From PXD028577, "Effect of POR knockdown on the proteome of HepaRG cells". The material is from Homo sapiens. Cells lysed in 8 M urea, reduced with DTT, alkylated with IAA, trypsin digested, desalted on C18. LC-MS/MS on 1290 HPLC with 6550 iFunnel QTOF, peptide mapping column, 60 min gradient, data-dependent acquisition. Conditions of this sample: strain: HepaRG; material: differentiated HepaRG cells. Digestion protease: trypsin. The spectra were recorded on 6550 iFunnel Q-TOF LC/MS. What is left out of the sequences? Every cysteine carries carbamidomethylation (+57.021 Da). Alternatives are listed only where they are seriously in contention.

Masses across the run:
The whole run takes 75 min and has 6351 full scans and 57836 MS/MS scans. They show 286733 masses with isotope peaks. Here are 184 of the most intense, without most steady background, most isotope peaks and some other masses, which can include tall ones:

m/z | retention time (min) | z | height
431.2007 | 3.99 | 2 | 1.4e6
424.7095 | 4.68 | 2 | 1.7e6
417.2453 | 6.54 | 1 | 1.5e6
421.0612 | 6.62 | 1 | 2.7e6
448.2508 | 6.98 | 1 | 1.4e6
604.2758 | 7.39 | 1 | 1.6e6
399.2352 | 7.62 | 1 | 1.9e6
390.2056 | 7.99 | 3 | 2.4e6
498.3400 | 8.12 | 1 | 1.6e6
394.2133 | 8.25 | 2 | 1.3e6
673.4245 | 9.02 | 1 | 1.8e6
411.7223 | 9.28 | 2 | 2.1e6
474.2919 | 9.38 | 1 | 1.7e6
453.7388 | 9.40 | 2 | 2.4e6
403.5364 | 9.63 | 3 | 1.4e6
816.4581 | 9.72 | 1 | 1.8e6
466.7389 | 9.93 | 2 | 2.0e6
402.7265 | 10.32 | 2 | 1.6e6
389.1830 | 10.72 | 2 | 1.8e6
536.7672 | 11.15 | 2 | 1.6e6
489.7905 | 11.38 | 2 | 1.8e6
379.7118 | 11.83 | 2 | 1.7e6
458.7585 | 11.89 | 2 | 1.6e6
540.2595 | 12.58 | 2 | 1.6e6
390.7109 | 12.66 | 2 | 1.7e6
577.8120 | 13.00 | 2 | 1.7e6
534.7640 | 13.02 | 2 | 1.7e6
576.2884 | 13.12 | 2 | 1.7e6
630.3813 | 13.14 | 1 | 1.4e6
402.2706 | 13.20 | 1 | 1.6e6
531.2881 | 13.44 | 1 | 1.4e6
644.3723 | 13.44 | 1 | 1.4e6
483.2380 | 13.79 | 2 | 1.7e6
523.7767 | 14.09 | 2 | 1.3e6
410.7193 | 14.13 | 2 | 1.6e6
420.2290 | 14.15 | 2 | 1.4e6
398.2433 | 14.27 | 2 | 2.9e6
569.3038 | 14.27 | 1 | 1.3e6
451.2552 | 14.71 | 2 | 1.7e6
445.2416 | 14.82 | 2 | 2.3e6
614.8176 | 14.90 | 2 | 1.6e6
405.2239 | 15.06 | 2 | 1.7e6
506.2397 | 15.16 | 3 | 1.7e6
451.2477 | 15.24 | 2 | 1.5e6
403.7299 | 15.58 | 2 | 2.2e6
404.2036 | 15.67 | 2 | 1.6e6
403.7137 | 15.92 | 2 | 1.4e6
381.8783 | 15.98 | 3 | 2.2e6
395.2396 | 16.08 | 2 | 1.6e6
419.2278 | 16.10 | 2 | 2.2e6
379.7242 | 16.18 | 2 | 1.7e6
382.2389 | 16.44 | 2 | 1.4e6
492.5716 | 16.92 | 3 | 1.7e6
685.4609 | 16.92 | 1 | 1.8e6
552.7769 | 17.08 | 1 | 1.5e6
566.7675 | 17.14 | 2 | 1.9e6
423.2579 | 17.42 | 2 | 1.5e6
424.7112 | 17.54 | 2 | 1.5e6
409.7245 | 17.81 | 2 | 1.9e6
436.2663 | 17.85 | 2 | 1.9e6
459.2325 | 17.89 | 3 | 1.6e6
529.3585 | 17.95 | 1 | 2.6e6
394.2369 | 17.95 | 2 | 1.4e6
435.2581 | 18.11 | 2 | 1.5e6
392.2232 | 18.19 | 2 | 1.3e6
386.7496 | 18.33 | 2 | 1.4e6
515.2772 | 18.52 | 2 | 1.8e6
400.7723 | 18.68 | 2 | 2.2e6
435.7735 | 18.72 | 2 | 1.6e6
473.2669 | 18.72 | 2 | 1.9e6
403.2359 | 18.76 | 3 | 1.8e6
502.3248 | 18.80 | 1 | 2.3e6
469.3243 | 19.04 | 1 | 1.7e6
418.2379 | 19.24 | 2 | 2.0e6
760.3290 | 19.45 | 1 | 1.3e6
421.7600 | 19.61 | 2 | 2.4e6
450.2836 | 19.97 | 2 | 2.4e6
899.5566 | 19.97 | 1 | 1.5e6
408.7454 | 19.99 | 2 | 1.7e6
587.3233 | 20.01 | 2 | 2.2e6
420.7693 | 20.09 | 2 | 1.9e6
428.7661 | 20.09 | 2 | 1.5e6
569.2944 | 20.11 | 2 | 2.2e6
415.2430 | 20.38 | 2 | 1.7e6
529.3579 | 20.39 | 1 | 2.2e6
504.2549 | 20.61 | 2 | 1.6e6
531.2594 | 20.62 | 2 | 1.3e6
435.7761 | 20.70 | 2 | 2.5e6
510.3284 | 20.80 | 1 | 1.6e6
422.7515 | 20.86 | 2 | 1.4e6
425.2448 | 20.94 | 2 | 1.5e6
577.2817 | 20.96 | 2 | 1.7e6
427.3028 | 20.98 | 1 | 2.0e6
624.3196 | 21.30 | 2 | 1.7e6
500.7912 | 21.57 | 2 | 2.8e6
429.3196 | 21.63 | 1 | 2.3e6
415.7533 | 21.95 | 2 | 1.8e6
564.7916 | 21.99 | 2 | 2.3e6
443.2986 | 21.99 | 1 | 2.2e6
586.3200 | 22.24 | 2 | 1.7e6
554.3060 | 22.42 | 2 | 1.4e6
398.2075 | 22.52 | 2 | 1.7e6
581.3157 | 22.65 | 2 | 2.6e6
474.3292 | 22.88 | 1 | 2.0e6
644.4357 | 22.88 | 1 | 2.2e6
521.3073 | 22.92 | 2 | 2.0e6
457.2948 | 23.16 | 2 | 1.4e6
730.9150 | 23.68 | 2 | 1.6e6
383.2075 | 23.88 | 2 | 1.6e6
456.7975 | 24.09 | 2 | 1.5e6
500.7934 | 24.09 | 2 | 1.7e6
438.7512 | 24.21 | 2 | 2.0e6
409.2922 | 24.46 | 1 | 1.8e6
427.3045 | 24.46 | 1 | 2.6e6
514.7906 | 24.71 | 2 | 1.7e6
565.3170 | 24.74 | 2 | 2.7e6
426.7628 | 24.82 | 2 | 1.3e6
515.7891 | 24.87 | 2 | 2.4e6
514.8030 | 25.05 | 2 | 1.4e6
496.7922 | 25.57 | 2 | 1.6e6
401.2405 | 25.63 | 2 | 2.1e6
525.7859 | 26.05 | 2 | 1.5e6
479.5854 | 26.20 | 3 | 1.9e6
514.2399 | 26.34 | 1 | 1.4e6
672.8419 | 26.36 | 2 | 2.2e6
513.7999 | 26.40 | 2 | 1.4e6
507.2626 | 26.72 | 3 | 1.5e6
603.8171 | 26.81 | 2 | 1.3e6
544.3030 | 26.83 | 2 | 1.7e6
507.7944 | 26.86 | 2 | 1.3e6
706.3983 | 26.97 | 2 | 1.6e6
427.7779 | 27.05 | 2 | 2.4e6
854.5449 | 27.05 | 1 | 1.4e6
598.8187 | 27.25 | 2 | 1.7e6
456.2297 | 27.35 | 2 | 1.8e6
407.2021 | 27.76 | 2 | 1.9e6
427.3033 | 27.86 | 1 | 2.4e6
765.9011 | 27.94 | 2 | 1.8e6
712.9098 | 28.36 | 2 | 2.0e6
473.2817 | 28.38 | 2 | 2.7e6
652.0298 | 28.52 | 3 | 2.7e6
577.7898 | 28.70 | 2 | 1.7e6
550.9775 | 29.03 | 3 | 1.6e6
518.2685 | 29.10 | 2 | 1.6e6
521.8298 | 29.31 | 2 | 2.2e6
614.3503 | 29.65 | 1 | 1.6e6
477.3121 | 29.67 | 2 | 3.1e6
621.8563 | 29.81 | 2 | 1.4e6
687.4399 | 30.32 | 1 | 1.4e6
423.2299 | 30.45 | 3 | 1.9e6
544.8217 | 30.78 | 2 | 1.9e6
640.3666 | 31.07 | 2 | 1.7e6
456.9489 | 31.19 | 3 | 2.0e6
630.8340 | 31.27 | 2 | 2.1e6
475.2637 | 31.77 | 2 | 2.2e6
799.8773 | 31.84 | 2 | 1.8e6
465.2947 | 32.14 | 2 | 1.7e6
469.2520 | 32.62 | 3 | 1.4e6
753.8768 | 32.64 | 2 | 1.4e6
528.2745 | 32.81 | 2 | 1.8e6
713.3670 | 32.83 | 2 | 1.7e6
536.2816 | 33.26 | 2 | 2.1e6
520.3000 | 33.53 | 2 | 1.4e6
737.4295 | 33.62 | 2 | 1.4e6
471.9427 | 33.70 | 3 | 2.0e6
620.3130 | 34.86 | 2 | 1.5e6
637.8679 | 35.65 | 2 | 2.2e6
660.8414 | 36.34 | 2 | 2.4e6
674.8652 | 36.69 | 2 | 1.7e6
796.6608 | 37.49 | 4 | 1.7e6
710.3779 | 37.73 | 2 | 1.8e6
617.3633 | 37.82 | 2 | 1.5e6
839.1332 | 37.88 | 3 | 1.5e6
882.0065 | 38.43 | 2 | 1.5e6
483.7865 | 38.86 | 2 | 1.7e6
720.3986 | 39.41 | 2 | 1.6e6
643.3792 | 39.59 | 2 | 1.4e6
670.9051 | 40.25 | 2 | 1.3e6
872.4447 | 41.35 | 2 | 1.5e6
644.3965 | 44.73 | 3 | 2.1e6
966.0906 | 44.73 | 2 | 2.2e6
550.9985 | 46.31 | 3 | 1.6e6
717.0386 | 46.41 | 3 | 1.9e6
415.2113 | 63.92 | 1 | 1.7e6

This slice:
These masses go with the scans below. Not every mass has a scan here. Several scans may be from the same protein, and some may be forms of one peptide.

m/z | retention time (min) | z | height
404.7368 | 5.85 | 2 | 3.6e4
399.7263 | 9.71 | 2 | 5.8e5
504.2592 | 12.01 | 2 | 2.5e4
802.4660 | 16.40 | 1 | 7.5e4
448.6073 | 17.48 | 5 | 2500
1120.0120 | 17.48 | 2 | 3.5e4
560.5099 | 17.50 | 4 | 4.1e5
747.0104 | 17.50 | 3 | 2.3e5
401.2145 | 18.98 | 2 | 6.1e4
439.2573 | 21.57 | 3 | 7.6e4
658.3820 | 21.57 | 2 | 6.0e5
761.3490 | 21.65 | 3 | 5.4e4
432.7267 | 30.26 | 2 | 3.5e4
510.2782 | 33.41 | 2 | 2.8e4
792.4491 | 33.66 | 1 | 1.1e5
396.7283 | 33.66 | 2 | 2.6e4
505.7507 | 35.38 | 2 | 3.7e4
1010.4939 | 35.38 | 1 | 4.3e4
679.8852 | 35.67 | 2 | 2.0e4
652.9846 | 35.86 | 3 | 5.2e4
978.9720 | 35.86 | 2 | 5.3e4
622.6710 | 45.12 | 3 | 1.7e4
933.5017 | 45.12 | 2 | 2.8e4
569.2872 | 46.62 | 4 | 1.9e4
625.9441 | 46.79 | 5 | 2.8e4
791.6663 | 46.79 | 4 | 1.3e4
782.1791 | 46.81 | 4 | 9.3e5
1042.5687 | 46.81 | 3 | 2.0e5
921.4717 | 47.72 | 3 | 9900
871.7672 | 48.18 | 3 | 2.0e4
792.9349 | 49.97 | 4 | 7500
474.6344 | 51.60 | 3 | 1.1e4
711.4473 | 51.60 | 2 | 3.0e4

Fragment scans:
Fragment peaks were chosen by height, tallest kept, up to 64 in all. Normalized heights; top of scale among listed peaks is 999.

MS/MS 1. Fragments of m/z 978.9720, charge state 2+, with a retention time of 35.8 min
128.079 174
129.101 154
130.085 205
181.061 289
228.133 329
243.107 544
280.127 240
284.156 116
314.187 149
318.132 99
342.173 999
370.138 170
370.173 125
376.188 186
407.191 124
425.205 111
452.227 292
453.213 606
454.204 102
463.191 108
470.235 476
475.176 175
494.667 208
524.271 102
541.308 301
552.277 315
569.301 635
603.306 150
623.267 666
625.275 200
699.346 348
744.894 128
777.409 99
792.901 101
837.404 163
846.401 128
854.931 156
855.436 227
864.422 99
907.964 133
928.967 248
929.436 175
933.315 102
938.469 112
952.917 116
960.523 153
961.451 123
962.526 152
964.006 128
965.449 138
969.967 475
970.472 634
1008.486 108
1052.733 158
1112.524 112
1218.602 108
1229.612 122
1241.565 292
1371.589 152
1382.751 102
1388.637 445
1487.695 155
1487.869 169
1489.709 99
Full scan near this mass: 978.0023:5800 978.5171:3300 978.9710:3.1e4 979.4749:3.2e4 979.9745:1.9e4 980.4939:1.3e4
Sequence: QNVQVFEFQLTSEEMK, probability 0.99
Labelled peaks:
- 129.10: y1-18
- 130.09: y1-17
- 228.13: int(VQ)
- 243.11: b2
- 314.19: a3
- 342.17: b3
- 407.19: y3
- 452.23: b4-18
- 453.21: b4-17
- 470.24: b4
- 541.31: a5
- 552.28: b5-17
- 569.30: b5
- 623.27: y5
- 699.35: b6-17
- 837.40: y7
- 965.45: y8
- 969.97: parent-18(2+)
- 970.47: parent-17(2+)
- 1112.52: y9
- 1241.57: y10
- 1371.59: y11-17
- 1388.64: y11
- 1487.70: y12

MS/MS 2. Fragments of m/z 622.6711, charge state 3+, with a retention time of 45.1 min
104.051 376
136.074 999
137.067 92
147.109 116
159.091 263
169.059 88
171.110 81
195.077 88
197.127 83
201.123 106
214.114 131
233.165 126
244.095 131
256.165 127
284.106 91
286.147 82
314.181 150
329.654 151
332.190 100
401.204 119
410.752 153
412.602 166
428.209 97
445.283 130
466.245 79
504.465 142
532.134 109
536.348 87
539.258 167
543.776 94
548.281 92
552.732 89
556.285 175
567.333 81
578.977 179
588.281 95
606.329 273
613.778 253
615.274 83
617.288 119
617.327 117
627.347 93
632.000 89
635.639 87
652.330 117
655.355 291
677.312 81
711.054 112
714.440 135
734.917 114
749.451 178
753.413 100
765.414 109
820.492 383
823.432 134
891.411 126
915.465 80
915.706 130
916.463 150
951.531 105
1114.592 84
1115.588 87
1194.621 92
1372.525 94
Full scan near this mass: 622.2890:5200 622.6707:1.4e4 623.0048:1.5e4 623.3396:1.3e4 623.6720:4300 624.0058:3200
Sequence: VGVWNVPYMANVYLIK, probability 0.99
Labelled peaks:
- 104.05: M immonium
- 136.07: Y immonium
- 159.09: W immonium
- 197.13: int(VP)
- 256.17: b3
- 410.75: y7(2+)
- 536.35: y4
- 539.26: b5-17
- 556.29: b5
- 606.33: y10(2+)
- 655.36: b6
- 749.45: y6
- 820.49: y7
- 915.47: b8
- 951.53: y8
- 1114.59: y9
- 1115.59: y9 iso1
- 1194.62: y10-17

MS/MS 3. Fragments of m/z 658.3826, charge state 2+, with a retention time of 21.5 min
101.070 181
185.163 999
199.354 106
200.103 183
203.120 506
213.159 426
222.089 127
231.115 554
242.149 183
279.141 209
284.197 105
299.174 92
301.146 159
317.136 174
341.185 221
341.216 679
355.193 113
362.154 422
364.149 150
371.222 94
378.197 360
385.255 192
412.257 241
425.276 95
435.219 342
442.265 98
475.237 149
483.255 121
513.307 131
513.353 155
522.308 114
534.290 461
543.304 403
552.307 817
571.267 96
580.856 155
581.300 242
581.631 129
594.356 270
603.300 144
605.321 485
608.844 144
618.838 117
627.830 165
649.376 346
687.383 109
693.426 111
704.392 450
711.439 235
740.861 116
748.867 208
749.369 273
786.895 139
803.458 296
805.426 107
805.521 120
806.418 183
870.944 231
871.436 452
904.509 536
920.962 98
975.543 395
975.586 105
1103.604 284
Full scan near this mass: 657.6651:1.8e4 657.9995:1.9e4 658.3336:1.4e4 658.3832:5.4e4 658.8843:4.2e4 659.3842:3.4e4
Sequence: VLQATVVAVGSGSK, probability 0.99
Labelled peaks:
- 101.07: Q immonium
- 185.16: a2
- 200.10: int(QA)
- 213.16: b2
- 242.15: int(LQ)
- 341.22: b3
- 378.20: y4
- 412.26: b4
- 435.22: y5
- 513.31: b5
- 534.29: y6
- 543.30: y12-18(2+)
- 552.31: y12(2+)
- 594.36: b6-18
- 605.32: y7
- 608.84: y13(2+)
- 649.38: parent-18(2+)
- 693.43: b7-18
- 704.39: y8
- 711.44: b7
- 803.46: y9
- 904.51: y10
- 975.54: y11
- 1103.60: y12
Likely co-fragmented peptide: MVMIQDGPQNTGADKPLR, 3+, precursor 657.67. Ions: b2 231.12, b3 362.15, y3 385.26, b4 475.24, y4 513.35, b5 603.30

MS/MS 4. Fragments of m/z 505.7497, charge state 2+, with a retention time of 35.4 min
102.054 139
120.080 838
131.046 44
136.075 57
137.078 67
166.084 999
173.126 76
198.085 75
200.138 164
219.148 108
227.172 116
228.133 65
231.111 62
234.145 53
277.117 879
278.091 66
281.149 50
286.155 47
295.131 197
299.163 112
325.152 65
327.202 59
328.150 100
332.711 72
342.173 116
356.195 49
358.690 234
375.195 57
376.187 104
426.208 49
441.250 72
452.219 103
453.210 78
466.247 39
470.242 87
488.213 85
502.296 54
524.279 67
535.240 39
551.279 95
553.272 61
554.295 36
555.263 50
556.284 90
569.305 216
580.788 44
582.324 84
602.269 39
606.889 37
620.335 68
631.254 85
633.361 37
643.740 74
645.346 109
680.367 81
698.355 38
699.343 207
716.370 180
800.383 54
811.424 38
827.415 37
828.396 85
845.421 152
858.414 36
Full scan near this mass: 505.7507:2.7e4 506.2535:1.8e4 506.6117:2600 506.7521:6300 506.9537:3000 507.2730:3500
Compared with scan 1, this peptide measures about 946.44 Da lighter. The peaks in common include that scan's b3, b4 and b5. Moved by the same mass: that scan's y9 to 166.08 (y1 here).
Sequence: QNVQVFEF, probability 0.95
Labelled peaks:
- 102.05: E immonium
- 120.08: F immonium
- 166.08: y1
- 200.14: int(VQ-28)
- 228.13: int(VQ)
- 277.12: y2-18
- 295.13: y2
- 325.15: b3-17
- 327.20: int(VQV)
- 342.17: b3
- 376.19: int(VFE)
- 452.22: b4-18
- 453.21: b4-17
- 470.24: b4
- 569.31: b5
- 698.36: b6-18
- 699.34: b6-17
- 716.37: b6
- 827.42: b7-18
- 828.40: b7-17
- 845.42: b7

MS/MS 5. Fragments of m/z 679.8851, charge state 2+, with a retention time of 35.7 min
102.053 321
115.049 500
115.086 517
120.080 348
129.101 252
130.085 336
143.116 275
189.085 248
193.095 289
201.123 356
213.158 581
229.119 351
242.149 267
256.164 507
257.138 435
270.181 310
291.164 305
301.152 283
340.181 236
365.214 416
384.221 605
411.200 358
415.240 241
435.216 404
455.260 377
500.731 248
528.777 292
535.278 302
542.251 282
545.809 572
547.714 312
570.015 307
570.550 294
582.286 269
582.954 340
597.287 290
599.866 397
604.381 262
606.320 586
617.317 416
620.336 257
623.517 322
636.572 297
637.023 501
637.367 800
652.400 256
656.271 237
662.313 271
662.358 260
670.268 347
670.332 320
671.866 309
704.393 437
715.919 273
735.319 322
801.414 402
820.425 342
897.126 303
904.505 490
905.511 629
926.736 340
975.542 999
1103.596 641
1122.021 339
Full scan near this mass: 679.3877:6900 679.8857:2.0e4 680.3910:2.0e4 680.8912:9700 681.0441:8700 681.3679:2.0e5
Sequence: [Carbamyl]-VLQATVVAVGSGSK, probability 0.40; something unlisted, probability 0.60
Labelled peaks:
- 115.09: a1
- 129.10: y1-18
- 130.09: y1-17
- 256.16: b2
- 270.18: int(VVA)
- 291.16: y3
- 384.22: b3
- 435.22: y5
- 455.26: b4
- 637.37: b6-18
- 704.39: y8
- 904.51: y10
- 975.54: y11
- 1103.60: y12

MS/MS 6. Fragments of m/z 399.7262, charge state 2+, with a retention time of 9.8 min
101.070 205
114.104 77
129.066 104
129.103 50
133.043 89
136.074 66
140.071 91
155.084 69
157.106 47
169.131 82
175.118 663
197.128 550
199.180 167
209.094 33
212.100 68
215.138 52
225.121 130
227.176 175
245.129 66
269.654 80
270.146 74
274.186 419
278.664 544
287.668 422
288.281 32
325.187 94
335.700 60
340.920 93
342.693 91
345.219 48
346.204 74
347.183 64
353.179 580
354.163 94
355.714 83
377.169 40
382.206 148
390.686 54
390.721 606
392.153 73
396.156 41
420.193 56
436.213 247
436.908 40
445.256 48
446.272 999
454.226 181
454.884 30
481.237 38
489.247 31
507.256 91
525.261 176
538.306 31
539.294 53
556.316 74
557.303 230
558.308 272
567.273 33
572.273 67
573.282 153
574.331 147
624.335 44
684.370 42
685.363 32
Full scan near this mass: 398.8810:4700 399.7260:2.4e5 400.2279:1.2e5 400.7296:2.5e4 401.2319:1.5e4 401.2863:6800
Sequence: LNPEAVR, probability 0.90
Labelled peaks:
- 157.11: y1-18
- 175.12: y1
- 274.19: y2
- 325.19: b3
- 345.22: y3
- 390.72: parent-18(2+)
- 436.21: b4-18
- 454.23: b4
- 507.26: b5-18
- 525.26: b5
- 624.34: b6
- 685.36: y6

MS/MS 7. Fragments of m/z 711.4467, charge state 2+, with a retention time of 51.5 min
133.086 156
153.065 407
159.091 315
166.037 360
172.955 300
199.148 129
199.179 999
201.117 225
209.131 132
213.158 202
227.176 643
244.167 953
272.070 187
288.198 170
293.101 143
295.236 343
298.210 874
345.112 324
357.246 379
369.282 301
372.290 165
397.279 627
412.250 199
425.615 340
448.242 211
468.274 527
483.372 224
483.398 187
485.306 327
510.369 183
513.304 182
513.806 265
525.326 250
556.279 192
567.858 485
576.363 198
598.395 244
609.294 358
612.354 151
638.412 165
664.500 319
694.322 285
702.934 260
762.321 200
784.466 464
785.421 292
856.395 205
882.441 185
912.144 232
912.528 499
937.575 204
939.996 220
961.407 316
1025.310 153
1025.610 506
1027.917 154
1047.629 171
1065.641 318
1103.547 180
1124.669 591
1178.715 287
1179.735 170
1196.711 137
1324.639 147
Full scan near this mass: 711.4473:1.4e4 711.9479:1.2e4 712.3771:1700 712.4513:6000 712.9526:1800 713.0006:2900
Sequence: ILAVLQWLQLPK, probability 0.99
Labelled peaks:
- 159.09: W immonium
- 199.18: a2
- 213.16: int(VL)
- 227.18: b2
- 244.17: y2
- 298.21: b3
- 357.25: y3
- 369.28: a4
- 397.28: b4
- 412.25: int(AVLQ)
- 468.27: y4-17
- 485.31: y4
- 510.37: b5
- 513.30: y8(2+)
- 598.40: y5
- 638.41: b6
- 702.93: parent-17(2+)
- 784.47: y6
- 912.53: y7
- 937.58: b8
- 1025.61: y8
- 1047.63: b9-18
- 1065.64: b9
- 1124.67: y9
- 1178.72: b10

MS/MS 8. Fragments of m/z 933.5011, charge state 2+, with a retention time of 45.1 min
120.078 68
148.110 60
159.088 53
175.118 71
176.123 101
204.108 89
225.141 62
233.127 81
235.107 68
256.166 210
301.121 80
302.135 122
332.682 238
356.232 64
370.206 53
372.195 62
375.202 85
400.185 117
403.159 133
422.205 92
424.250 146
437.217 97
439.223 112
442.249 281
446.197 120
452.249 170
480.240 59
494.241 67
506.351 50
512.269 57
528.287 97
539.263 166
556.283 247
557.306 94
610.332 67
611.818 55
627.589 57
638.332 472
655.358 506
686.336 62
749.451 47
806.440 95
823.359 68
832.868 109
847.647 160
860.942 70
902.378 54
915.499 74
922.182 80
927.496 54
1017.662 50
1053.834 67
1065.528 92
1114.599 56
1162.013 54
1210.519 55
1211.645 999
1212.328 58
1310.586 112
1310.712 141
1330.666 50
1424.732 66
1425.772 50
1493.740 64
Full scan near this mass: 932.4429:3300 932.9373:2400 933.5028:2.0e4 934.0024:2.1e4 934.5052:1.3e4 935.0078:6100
The same neutral mass as scan 2, at another charge and at about the same time. Recurring here: that scan's b3, b5, b6, y6 and y9.
Sequence: VGVWNVPYMANVYLIK, probability 0.99
Labelled peaks:
- 256.17: b3
- 442.25: b4
- 539.26: b5-17
- 556.28: b5
- 638.33: b6-17
- 655.36: b6
- 749.45: y6
- 1114.60: y9
- 1211.65: y10
- 1310.71: y11
- 1330.67: b12
- 1424.73: y12
- 1493.74: b13

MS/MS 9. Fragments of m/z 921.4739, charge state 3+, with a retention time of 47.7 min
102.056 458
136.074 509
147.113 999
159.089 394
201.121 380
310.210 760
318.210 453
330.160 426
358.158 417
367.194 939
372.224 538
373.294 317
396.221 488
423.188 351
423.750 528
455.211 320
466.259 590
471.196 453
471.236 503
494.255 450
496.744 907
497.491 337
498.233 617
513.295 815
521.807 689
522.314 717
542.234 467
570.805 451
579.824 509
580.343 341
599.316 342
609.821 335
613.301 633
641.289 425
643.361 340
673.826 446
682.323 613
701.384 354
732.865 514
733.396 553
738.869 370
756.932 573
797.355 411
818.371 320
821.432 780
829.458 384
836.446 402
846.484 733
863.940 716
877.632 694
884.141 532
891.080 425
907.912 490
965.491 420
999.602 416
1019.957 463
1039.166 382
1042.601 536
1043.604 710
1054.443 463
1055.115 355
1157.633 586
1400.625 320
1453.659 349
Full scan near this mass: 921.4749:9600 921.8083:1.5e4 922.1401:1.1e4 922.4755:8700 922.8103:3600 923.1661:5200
Sequence: EEPWVDPNSPVLLEDPVLCALAKK[Carbamyl], probability 0.30; EEPWVDPNSPVLLEDPVLCALAK[Carbamyl]K, probability 0.10; something unlisted, probability 0.60
Labelled peaks, taking the likeliest candidate:
- 102.06: a1
- 159.09: W immonium
- 310.21: int(PVL)
- 318.21: y2
- 358.16: int(LED)
- 372.22: y3-17
- 423.75: y7(2+)
- 455.21: int(LEDP)
- 498.23: int(PWVD)
- 513.30: y9-17(2+)
- 521.81: y9(2+)
- 522.31: y9(2+) iso1
- 542.23: b4
- 570.81: y10-17(2+)
- 613.30: a5
- 641.29: b5
- 733.40: y6
- 756.93: y13(2+)
- 829.46: y7-17
- 846.48: y7
- 1042.60: y9
- 1054.44: b9
- 1157.63: y10

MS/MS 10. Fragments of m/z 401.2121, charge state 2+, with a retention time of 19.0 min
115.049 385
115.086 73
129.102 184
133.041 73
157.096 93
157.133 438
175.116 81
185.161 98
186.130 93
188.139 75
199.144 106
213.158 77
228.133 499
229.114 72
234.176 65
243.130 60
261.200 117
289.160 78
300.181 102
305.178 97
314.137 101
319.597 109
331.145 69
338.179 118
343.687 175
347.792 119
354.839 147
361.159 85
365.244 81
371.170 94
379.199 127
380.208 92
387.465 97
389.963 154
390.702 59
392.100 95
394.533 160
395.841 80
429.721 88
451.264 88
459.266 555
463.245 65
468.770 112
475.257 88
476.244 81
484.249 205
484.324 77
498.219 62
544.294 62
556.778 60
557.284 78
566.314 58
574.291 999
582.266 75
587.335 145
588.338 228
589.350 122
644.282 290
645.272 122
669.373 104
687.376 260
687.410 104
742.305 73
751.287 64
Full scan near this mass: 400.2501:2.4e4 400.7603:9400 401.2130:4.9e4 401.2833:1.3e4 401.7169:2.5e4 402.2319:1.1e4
Sequence: [Carbamyl]-AIDGLNR, probability 0.80; something unlisted, probability 0.20
Labelled peaks:
- 115.05: b1
- 175.12: y1
- 228.13: b2
- 289.16: y2
- 459.27: y4
- 574.29: y5
- 669.37: y6-18
- 687.38: y6

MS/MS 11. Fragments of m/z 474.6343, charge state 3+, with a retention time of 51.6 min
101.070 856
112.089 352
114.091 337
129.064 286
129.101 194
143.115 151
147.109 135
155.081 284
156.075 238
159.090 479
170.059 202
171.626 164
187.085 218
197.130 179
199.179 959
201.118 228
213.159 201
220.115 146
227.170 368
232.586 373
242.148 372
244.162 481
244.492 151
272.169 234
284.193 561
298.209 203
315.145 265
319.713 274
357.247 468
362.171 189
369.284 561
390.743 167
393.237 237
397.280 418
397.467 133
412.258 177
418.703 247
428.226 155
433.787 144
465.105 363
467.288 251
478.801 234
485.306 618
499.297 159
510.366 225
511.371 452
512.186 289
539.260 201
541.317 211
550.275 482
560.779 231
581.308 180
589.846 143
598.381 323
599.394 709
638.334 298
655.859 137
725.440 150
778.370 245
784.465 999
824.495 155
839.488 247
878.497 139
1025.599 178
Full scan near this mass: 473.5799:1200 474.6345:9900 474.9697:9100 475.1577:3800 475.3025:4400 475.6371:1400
Same neutral mass as scan 7, in a different charge state and at about the same time. The peaks in common include that scan's b4, b5, y2, y3, y4, y5, y6 and y8.
Sequence: ILAVLQWLQLPK, probability 0.99
Labelled peaks:
- 101.07: Q immonium
- 129.10: y1-18
- 147.11: y1
- 159.09: W immonium
- 199.18: a2
- 227.17: b2
- 244.16: y2
- 284.19: int(LAV)
- 298.21: b3
- 357.25: y3
- 369.28: a4
- 397.28: b4
- 428.23: int(LQW)
- 485.31: y4
- 510.37: b5
- 589.85: y10-17(2+)
- 598.38: y5
- 784.47: y6
- 824.50: b7
- 1025.60: y8

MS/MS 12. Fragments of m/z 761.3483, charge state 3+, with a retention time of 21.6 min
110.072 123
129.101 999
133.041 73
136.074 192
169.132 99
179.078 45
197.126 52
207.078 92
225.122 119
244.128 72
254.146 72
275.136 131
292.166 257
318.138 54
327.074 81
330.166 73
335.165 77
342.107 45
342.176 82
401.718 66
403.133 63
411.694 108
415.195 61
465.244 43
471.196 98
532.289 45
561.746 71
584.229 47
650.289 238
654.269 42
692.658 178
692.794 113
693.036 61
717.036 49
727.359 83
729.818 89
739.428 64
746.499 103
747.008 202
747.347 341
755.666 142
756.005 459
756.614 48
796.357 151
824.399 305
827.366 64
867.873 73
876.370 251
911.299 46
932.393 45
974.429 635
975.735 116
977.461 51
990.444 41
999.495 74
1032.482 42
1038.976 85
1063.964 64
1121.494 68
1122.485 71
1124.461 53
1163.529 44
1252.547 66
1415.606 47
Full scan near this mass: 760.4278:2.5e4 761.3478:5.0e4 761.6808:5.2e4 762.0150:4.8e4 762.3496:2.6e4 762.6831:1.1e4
Sequence: [Carbamyl]-YKPVCNQVECHPYFNQR, probability 0.75; YK[Carbamyl]PVCNQVECHPYFNQR, probability 0.10; something unlisted, probability 0.15
Labelled peaks, taking the likeliest candidate:
- 110.07: H immonium
- 133.04: C(cam) immonium
- 136.07: Y immonium
- 179.08: a1
- 207.08: b1
- 335.17: b2
- 342.18: int(NQV)
- 415.20: b3-17
- 650.29: int(PYFNQ)
- 692.66: y16(3+)
- 727.36: y5
- 729.82: b11(2+)
- 755.67: parent-17(3+)
- 796.36: y12(2+)
- 824.40: y6
- 867.87: y13-17(2+)
- 876.37: y13(2+)
- 974.43: y15(2+)
- 990.44: b15(2+)
- 1032.48: b8
- 1121.49: y8

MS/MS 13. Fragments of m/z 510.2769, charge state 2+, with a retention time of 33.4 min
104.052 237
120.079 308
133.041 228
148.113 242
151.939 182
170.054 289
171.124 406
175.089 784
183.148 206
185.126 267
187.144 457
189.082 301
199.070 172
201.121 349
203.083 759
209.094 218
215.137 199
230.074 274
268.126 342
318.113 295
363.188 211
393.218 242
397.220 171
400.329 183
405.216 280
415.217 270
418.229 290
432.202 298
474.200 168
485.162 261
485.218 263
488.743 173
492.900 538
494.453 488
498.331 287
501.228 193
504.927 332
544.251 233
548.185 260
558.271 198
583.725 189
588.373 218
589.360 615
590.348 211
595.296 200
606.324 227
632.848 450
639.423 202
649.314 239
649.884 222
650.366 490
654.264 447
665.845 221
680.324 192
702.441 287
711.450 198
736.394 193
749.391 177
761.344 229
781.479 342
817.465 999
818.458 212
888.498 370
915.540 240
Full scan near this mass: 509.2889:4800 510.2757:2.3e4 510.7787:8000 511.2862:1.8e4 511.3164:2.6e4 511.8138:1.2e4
Sequence: MADLSELLK, probability 0.99
Labelled peaks:
- 104.05: M immonium
- 175.09: a2
- 203.08: b2
- 318.11: b3
- 589.36: y5
- 702.44: y6
- 817.47: y7
- 888.50: y8

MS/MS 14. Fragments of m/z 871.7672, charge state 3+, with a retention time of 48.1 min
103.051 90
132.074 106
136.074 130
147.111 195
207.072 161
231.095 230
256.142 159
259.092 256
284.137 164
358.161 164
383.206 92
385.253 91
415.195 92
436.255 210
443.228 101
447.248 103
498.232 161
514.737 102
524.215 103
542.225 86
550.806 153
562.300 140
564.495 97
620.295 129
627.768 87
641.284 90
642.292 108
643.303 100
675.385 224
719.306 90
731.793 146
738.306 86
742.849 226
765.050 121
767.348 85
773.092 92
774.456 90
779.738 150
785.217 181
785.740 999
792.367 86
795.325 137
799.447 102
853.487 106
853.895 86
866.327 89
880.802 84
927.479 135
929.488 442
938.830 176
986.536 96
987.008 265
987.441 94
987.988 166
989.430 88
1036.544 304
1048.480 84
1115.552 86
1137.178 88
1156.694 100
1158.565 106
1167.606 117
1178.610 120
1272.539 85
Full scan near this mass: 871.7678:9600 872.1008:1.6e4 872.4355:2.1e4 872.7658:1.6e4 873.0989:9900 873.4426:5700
Sequence: EEPWVDPNSPVLLEDPVLCALAK, carrying a sodium ion in place of a proton (+21.982 Da) at an undetermined site, probability 0.40; something unlisted, probability 0.60
Labelled peaks:
- 147.11: y1
- 231.10: a2
- 259.09: b2
- 383.21: int(PWV)
- 436.26: y8(2+)
- 498.23: int(PWVD)
- 524.22: b4-18
- 542.23: b4
- 562.30: y5
- 641.28: b5
- 675.39: y6
- 738.31: b6-18
- 774.46: y7
- 785.74: y21(3+)
- 929.49: y17(2+)
- 986.54: y9
- 987.01: y18(2+)
- 1036.54: y19(2+)

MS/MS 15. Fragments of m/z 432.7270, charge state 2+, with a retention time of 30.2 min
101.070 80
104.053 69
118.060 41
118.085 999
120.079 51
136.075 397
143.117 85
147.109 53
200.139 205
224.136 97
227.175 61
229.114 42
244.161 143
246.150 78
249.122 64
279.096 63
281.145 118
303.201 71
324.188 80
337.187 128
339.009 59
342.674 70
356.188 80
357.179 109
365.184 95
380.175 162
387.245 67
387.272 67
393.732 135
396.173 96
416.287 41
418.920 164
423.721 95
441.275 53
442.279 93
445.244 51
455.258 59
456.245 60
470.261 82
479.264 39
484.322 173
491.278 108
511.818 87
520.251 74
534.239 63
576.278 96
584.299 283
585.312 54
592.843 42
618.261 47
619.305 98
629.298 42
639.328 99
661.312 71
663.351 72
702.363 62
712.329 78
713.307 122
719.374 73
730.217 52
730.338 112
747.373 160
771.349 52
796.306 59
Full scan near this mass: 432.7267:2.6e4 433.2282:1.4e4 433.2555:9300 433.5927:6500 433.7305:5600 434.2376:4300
Sequence: NLQLDYV, probability 0.80; something unlisted, probability 0.20
Labelled peaks:
- 101.07: Q immonium
- 118.09: y1
- 136.08: Y immonium
- 200.14: a2
- 281.15: y2
- 356.19: b3
- 396.17: y3
- 423.72: parent-18(2+)
- 584.30: b5
- 619.31: y5-18
- 730.34: b6-17
- 747.37: b6

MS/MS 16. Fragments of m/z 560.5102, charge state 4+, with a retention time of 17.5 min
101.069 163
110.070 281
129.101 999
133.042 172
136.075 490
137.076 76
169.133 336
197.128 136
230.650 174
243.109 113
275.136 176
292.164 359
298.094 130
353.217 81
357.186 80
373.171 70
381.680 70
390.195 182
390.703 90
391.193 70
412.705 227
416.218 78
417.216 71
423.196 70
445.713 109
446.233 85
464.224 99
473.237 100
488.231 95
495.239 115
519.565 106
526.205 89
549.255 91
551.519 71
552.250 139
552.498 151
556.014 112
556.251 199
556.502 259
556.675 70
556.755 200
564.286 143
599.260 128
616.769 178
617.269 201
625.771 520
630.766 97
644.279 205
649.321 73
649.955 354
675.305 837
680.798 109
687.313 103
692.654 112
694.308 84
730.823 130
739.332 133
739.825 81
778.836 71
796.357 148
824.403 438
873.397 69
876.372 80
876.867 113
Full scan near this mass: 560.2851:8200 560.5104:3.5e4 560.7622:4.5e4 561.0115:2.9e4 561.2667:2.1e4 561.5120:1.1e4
Sequence: YKPVCNQVECHPYFNQR, probability 0.99
Labelled peaks:
- 101.07: Q immonium
- 110.07: H immonium
- 133.04: C(cam) immonium
- 136.08: Y immonium
- 169.13: int(PV-28)
- 197.13: int(PV)
- 243.11: int(NQ)
- 275.14: b2-17
- 292.16: b2
- 298.09: int(CH)
- 373.17: b6-17(2+)
- 381.68: b6(2+)
- 412.71: y6(2+)
- 417.22: y3
- 445.71: b7(2+)
- 495.24: b8(2+)
- 526.21: int(VECH)
- 556.25: parent-17(4+)
- 556.50: parent-17(4+) iso1
- 556.76: parent-17(4+) iso2
- 564.29: y4
- 599.26: int(PVCNQ)
- 616.77: y9-18(2+)
- 617.27: y9-18(2+) iso1
- 625.77: y9(2+)
- 649.96: y15(3+)
- 675.31: y10(2+)
- 692.65: y16(3+)
- 730.82: y11-17(2+)
- 739.33: y11(2+)
- 796.36: y12(2+)
- 824.40: y6
- 873.40: b7-17
- 876.37: y13(2+)
- 876.87: y13(2+) iso1

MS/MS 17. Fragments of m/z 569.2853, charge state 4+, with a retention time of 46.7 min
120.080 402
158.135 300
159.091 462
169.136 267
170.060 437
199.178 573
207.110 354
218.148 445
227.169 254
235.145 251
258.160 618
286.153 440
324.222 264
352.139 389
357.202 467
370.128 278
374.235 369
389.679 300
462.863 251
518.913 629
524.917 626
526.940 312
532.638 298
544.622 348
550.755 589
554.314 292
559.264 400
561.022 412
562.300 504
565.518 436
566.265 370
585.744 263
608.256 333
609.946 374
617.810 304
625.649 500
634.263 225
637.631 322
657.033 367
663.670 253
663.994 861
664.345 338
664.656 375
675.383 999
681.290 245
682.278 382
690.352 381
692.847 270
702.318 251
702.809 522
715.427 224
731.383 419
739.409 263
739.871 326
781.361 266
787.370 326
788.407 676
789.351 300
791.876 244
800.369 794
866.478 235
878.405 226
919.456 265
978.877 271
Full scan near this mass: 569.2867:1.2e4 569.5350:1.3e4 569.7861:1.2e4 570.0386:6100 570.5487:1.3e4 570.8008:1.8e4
Sequence: WVDPNSPVLLEDPVLCALAK and a calcium ion in place of two protons (+37.947 Da), position not fixed by the fragments, probability 0.40; something unlisted, probability 0.60
Labelled peaks:
- 159.09: W immonium
- 218.15: y2
- 258.16: a2
- 286.15: b2
- 562.30: y5
- 675.38: y6
- 681.29: b6-18
- 682.28: b6-17
- 690.35: y12(2+)
- 788.41: y14(2+)
- 878.41: b8-17

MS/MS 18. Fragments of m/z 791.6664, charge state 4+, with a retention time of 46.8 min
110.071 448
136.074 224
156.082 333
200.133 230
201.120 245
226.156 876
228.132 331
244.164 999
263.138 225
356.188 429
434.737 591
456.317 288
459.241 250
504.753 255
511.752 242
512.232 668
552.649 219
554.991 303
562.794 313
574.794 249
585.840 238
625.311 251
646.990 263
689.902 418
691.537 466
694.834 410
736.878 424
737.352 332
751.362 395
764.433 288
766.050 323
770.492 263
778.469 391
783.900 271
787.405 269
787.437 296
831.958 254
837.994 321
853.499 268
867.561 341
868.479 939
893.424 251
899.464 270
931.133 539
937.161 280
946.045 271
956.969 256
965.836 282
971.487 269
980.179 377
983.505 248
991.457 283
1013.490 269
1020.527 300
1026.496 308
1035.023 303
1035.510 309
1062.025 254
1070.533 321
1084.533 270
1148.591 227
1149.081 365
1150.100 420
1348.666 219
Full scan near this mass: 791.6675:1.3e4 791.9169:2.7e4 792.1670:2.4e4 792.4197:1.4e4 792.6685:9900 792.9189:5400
Sequence: NLQLDYVDLYLIHFPVSVKPGEEVIPK plus a potassium ion in place of a proton (+37.956 Da), site not determined, probability 0.40; something unlisted, probability 0.60
Labelled peaks:
- 110.07: H immonium
- 136.07: Y immonium
- 228.13: b2
- 244.16: y2
- 356.19: b3
- 434.74: y8(2+)
- 456.32: y4
- 512.23: int(PGEEV)
- 625.31: int(PGEEVI)
- 689.90: y13(2+)
- 766.05: b19(3+)
- 787.41: parent-17(4+)
- 831.96: y15(2+)
- 868.48: y8
- 893.42: b14(2+)
- 1026.50: b17-17(2+)
- 1035.02: b17(2+)
- 1084.53: b18(2+)
- 1148.59: b19(2+)

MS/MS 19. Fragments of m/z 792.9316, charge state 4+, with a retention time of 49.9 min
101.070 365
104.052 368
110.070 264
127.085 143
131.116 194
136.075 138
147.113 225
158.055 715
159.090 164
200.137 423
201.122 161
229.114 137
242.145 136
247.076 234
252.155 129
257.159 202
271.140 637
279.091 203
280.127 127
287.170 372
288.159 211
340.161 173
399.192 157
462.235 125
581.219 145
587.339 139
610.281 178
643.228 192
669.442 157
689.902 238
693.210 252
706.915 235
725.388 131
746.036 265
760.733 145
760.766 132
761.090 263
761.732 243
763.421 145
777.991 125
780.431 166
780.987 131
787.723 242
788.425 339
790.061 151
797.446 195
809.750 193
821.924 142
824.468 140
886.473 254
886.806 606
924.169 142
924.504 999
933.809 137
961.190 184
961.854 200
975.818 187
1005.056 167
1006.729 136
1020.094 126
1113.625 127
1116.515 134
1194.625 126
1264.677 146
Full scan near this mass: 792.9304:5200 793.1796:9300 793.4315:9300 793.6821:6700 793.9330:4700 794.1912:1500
Sequence: not identified

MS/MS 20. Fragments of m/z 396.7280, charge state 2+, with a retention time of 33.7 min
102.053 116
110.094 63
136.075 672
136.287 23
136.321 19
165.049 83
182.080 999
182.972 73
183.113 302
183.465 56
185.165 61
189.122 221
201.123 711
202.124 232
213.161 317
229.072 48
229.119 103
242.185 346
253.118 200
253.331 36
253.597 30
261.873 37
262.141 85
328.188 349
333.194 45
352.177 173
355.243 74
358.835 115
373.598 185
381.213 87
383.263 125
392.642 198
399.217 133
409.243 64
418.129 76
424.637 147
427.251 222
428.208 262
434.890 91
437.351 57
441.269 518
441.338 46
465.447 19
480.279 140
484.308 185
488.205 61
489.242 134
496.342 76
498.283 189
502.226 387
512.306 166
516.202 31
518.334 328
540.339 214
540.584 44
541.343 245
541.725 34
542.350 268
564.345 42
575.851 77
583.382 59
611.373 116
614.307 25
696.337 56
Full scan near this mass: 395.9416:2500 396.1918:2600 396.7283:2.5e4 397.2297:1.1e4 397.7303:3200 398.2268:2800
Sequence: DIVLVAY, probability 0.90
Labelled peaks:
- 136.08: Y immonium
- 182.08: y1
- 201.12: a2
- 202.12: a2 iso1
- 229.12: b2
- 253.12: y2
- 328.19: b3
- 383.26: int(VLVA)
- 441.27: b4
- 540.34: b5
- 564.35: y5
- 583.38: a6
- 611.37: b6

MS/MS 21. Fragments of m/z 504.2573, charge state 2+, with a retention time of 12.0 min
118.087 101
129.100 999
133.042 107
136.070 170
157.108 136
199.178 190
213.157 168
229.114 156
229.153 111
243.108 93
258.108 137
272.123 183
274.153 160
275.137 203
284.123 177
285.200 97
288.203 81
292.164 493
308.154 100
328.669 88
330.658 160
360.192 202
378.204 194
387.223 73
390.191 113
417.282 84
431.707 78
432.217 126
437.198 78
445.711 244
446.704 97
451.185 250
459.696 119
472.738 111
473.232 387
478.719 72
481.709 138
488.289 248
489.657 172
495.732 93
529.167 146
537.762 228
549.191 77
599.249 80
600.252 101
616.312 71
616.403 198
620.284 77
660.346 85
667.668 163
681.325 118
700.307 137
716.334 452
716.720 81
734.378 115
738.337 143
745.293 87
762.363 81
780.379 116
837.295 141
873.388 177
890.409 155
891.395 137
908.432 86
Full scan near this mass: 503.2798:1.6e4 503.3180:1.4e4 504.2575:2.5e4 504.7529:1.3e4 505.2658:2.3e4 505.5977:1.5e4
Sequence: YKPVCNQV, probability 0.90
Labelled peaks:
- 118.09: y1
- 133.04: C(cam) immonium
- 229.11: y2-17
- 274.15: b2-18
- 275.14: b2-17
- 292.16: b2
- 360.19: y3
- 437.20: b7-17(2+)
- 445.71: b7(2+)
- 488.29: b4
- 495.73: parent-17(2+)
- 716.33: y6
- 762.36: b6
- 873.39: b7-17
- 890.41: b7

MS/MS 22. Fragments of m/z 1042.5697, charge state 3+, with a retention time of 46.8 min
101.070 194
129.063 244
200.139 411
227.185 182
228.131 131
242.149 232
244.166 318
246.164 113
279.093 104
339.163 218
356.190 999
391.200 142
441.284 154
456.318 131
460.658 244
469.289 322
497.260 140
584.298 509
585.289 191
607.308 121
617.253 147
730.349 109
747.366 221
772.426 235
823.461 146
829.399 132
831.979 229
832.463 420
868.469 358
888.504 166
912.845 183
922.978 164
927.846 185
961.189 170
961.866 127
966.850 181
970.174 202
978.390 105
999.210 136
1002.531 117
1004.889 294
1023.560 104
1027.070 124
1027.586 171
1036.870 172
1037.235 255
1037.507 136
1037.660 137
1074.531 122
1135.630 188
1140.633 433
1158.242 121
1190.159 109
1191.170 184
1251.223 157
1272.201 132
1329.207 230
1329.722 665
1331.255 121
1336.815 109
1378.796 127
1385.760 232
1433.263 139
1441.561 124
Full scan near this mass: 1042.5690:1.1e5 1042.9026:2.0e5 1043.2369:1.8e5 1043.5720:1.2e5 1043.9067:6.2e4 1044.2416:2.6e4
Sequence: NLQLDYVDLYLIHFPVSVKPGEEVIPK, probability 0.99
Labelled peaks:
- 101.07: Q immonium
- 200.14: a2
- 228.13: b2
- 242.15: int(LQ)
- 244.17: y2
- 339.16: b3-17
- 356.19: b3
- 456.32: y4
- 584.30: b5
- 730.35: b6-17
- 747.37: b6
- 823.46: y15-17(2+)
- 829.40: b7-17
- 831.98: y15(2+)
- 868.47: y8
- 888.50: y16(2+)
- 922.98: b15(2+)
- 966.85: y25(3+)
- 1074.53: b9
- 1140.63: y20(2+)
- 1190.16: y21(2+)
- 1329.21: y23(2+)
- 1378.80: y13
- 1385.76: y24(2+)
- 1433.26: b25-17(2+)

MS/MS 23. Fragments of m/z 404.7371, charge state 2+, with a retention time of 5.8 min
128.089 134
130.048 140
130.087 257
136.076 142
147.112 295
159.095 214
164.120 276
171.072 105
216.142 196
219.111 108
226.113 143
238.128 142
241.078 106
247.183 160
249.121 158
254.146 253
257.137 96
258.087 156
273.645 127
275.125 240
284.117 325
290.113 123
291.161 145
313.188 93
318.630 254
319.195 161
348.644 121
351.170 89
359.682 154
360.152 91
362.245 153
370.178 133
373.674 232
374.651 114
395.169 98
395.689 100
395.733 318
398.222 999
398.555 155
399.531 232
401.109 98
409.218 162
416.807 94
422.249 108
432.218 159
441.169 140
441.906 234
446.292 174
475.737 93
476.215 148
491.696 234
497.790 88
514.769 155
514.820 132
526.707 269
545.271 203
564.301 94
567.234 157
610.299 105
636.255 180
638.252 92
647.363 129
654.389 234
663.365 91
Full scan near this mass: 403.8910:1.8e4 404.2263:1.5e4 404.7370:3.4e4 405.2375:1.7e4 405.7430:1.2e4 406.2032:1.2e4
Sequence: unidentified

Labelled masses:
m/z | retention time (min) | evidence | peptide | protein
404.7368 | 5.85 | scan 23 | no label | -
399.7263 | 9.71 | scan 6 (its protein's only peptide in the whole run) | LNPEAVR | PCNX4 (rests on one peptide)
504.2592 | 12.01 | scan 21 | YKPVCNQV | AKR1C1 (or a close relative)
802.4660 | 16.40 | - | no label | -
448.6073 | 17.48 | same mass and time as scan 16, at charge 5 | YKPVCNQVECHPYFNQR | AKR1C1 (or a close relative)
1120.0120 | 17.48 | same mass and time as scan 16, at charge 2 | YKPVCNQVECHPYFNQR | AKR1C1 (or a close relative)
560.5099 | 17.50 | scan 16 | YKPVCNQVECHPYFNQR | AKR1C1 (or a close relative)
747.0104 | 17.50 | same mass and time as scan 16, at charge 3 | YKPVCNQVECHPYFNQR | AKR1C1 (or a close relative)
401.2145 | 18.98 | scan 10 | [Carbamyl]-AIDGLNR (uncertain) | AKR1C1 (or a close relative), if the peptide is right
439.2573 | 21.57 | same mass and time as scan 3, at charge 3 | VLQATVVAVGSGSK | HSPE1
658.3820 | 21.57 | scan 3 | VLQATVVAVGSGSK | HSPE1
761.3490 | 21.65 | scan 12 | [Carbamyl]-YKPVCNQVECHPYFNQR (site uncertain) | AKR1C1 (or a close relative)
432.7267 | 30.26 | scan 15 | NLQLDYV (uncertain) | AKR1C1 (or a close relative), if the peptide is right
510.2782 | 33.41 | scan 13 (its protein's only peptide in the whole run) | MADLSELLK | HMOX2 (rests on one peptide)
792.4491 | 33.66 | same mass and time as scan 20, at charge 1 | DIVLVAY | AKR1C1 (or a close relative)
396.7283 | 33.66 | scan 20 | DIVLVAY | AKR1C1 (or a close relative)
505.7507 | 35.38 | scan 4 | QNVQVFEF | AKR1C1 (or a close relative)
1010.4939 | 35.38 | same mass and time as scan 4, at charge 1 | QNVQVFEF | AKR1C1 (or a close relative)
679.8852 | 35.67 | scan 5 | [Carbamyl]-VLQATVVAVGSGSK (only a guess) | HSPE1, if the peptide is right
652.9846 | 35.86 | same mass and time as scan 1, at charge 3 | QNVQVFEFQLTSEEMK | AKR1C1 (or a close relative)
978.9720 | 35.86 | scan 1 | QNVQVFEFQLTSEEMK | AKR1C1 (or a close relative)
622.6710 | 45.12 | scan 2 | VGVWNVPYMANVYLIK | PLOD2
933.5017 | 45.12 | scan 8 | VGVWNVPYMANVYLIK | PLOD2
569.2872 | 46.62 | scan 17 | WVDPNSPVLLEDPVLCALAK with a calcium ion in place of two protons (+37.947 Da); the site is not settled (only a guess) | AKR1C1 (or a close relative), if the peptide is right
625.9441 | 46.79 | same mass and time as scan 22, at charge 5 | NLQLDYVDLYLIHFPVSVKPGEEVIPK | AKR1C1 (or a close relative)
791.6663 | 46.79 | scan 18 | NLQLDYVDLYLIHFPVSVKPGEEVIPK with a potassium ion in place of a proton (+37.956 Da); the site is not settled (only a guess) | AKR1C1 (or a close relative), if the peptide is right
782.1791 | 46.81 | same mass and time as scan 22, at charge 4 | NLQLDYVDLYLIHFPVSVKPGEEVIPK | AKR1C1 (or a close relative)
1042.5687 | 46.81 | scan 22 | NLQLDYVDLYLIHFPVSVKPGEEVIPK | AKR1C1 (or a close relative)
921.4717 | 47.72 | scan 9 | EEPWVDPNSPVLLEDPVLCALAKK[Carbamyl] (only a guess) | AKR1C1 (or a close relative), if the peptide is right
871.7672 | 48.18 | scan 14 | EEPWVDPNSPVLLEDPVLCALAK and a sodium ion in place of a proton (+21.982 Da), position not fixed by the fragments (only a guess) | AKR1C1 (or a close relative), if the peptide is right
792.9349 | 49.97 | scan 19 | no label | -
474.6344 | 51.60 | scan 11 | ILAVLQWLQLPK | ENPP1
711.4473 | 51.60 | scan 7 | ILAVLQWLQLPK | ENPP1

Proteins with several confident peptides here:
- Scans 1, 4, 12, 16, 20, 21 and 22: 6 peptides of Aldo-keto reductase family 1 member C1 (AKR1C1, Q04828). These scans cover residues 105-131, 184-200, 210-216 and 279-294 of its 323 residues. Each could also come from a close relative. Scans 9, 10, 14, 15, 17 and 18 may belong here too.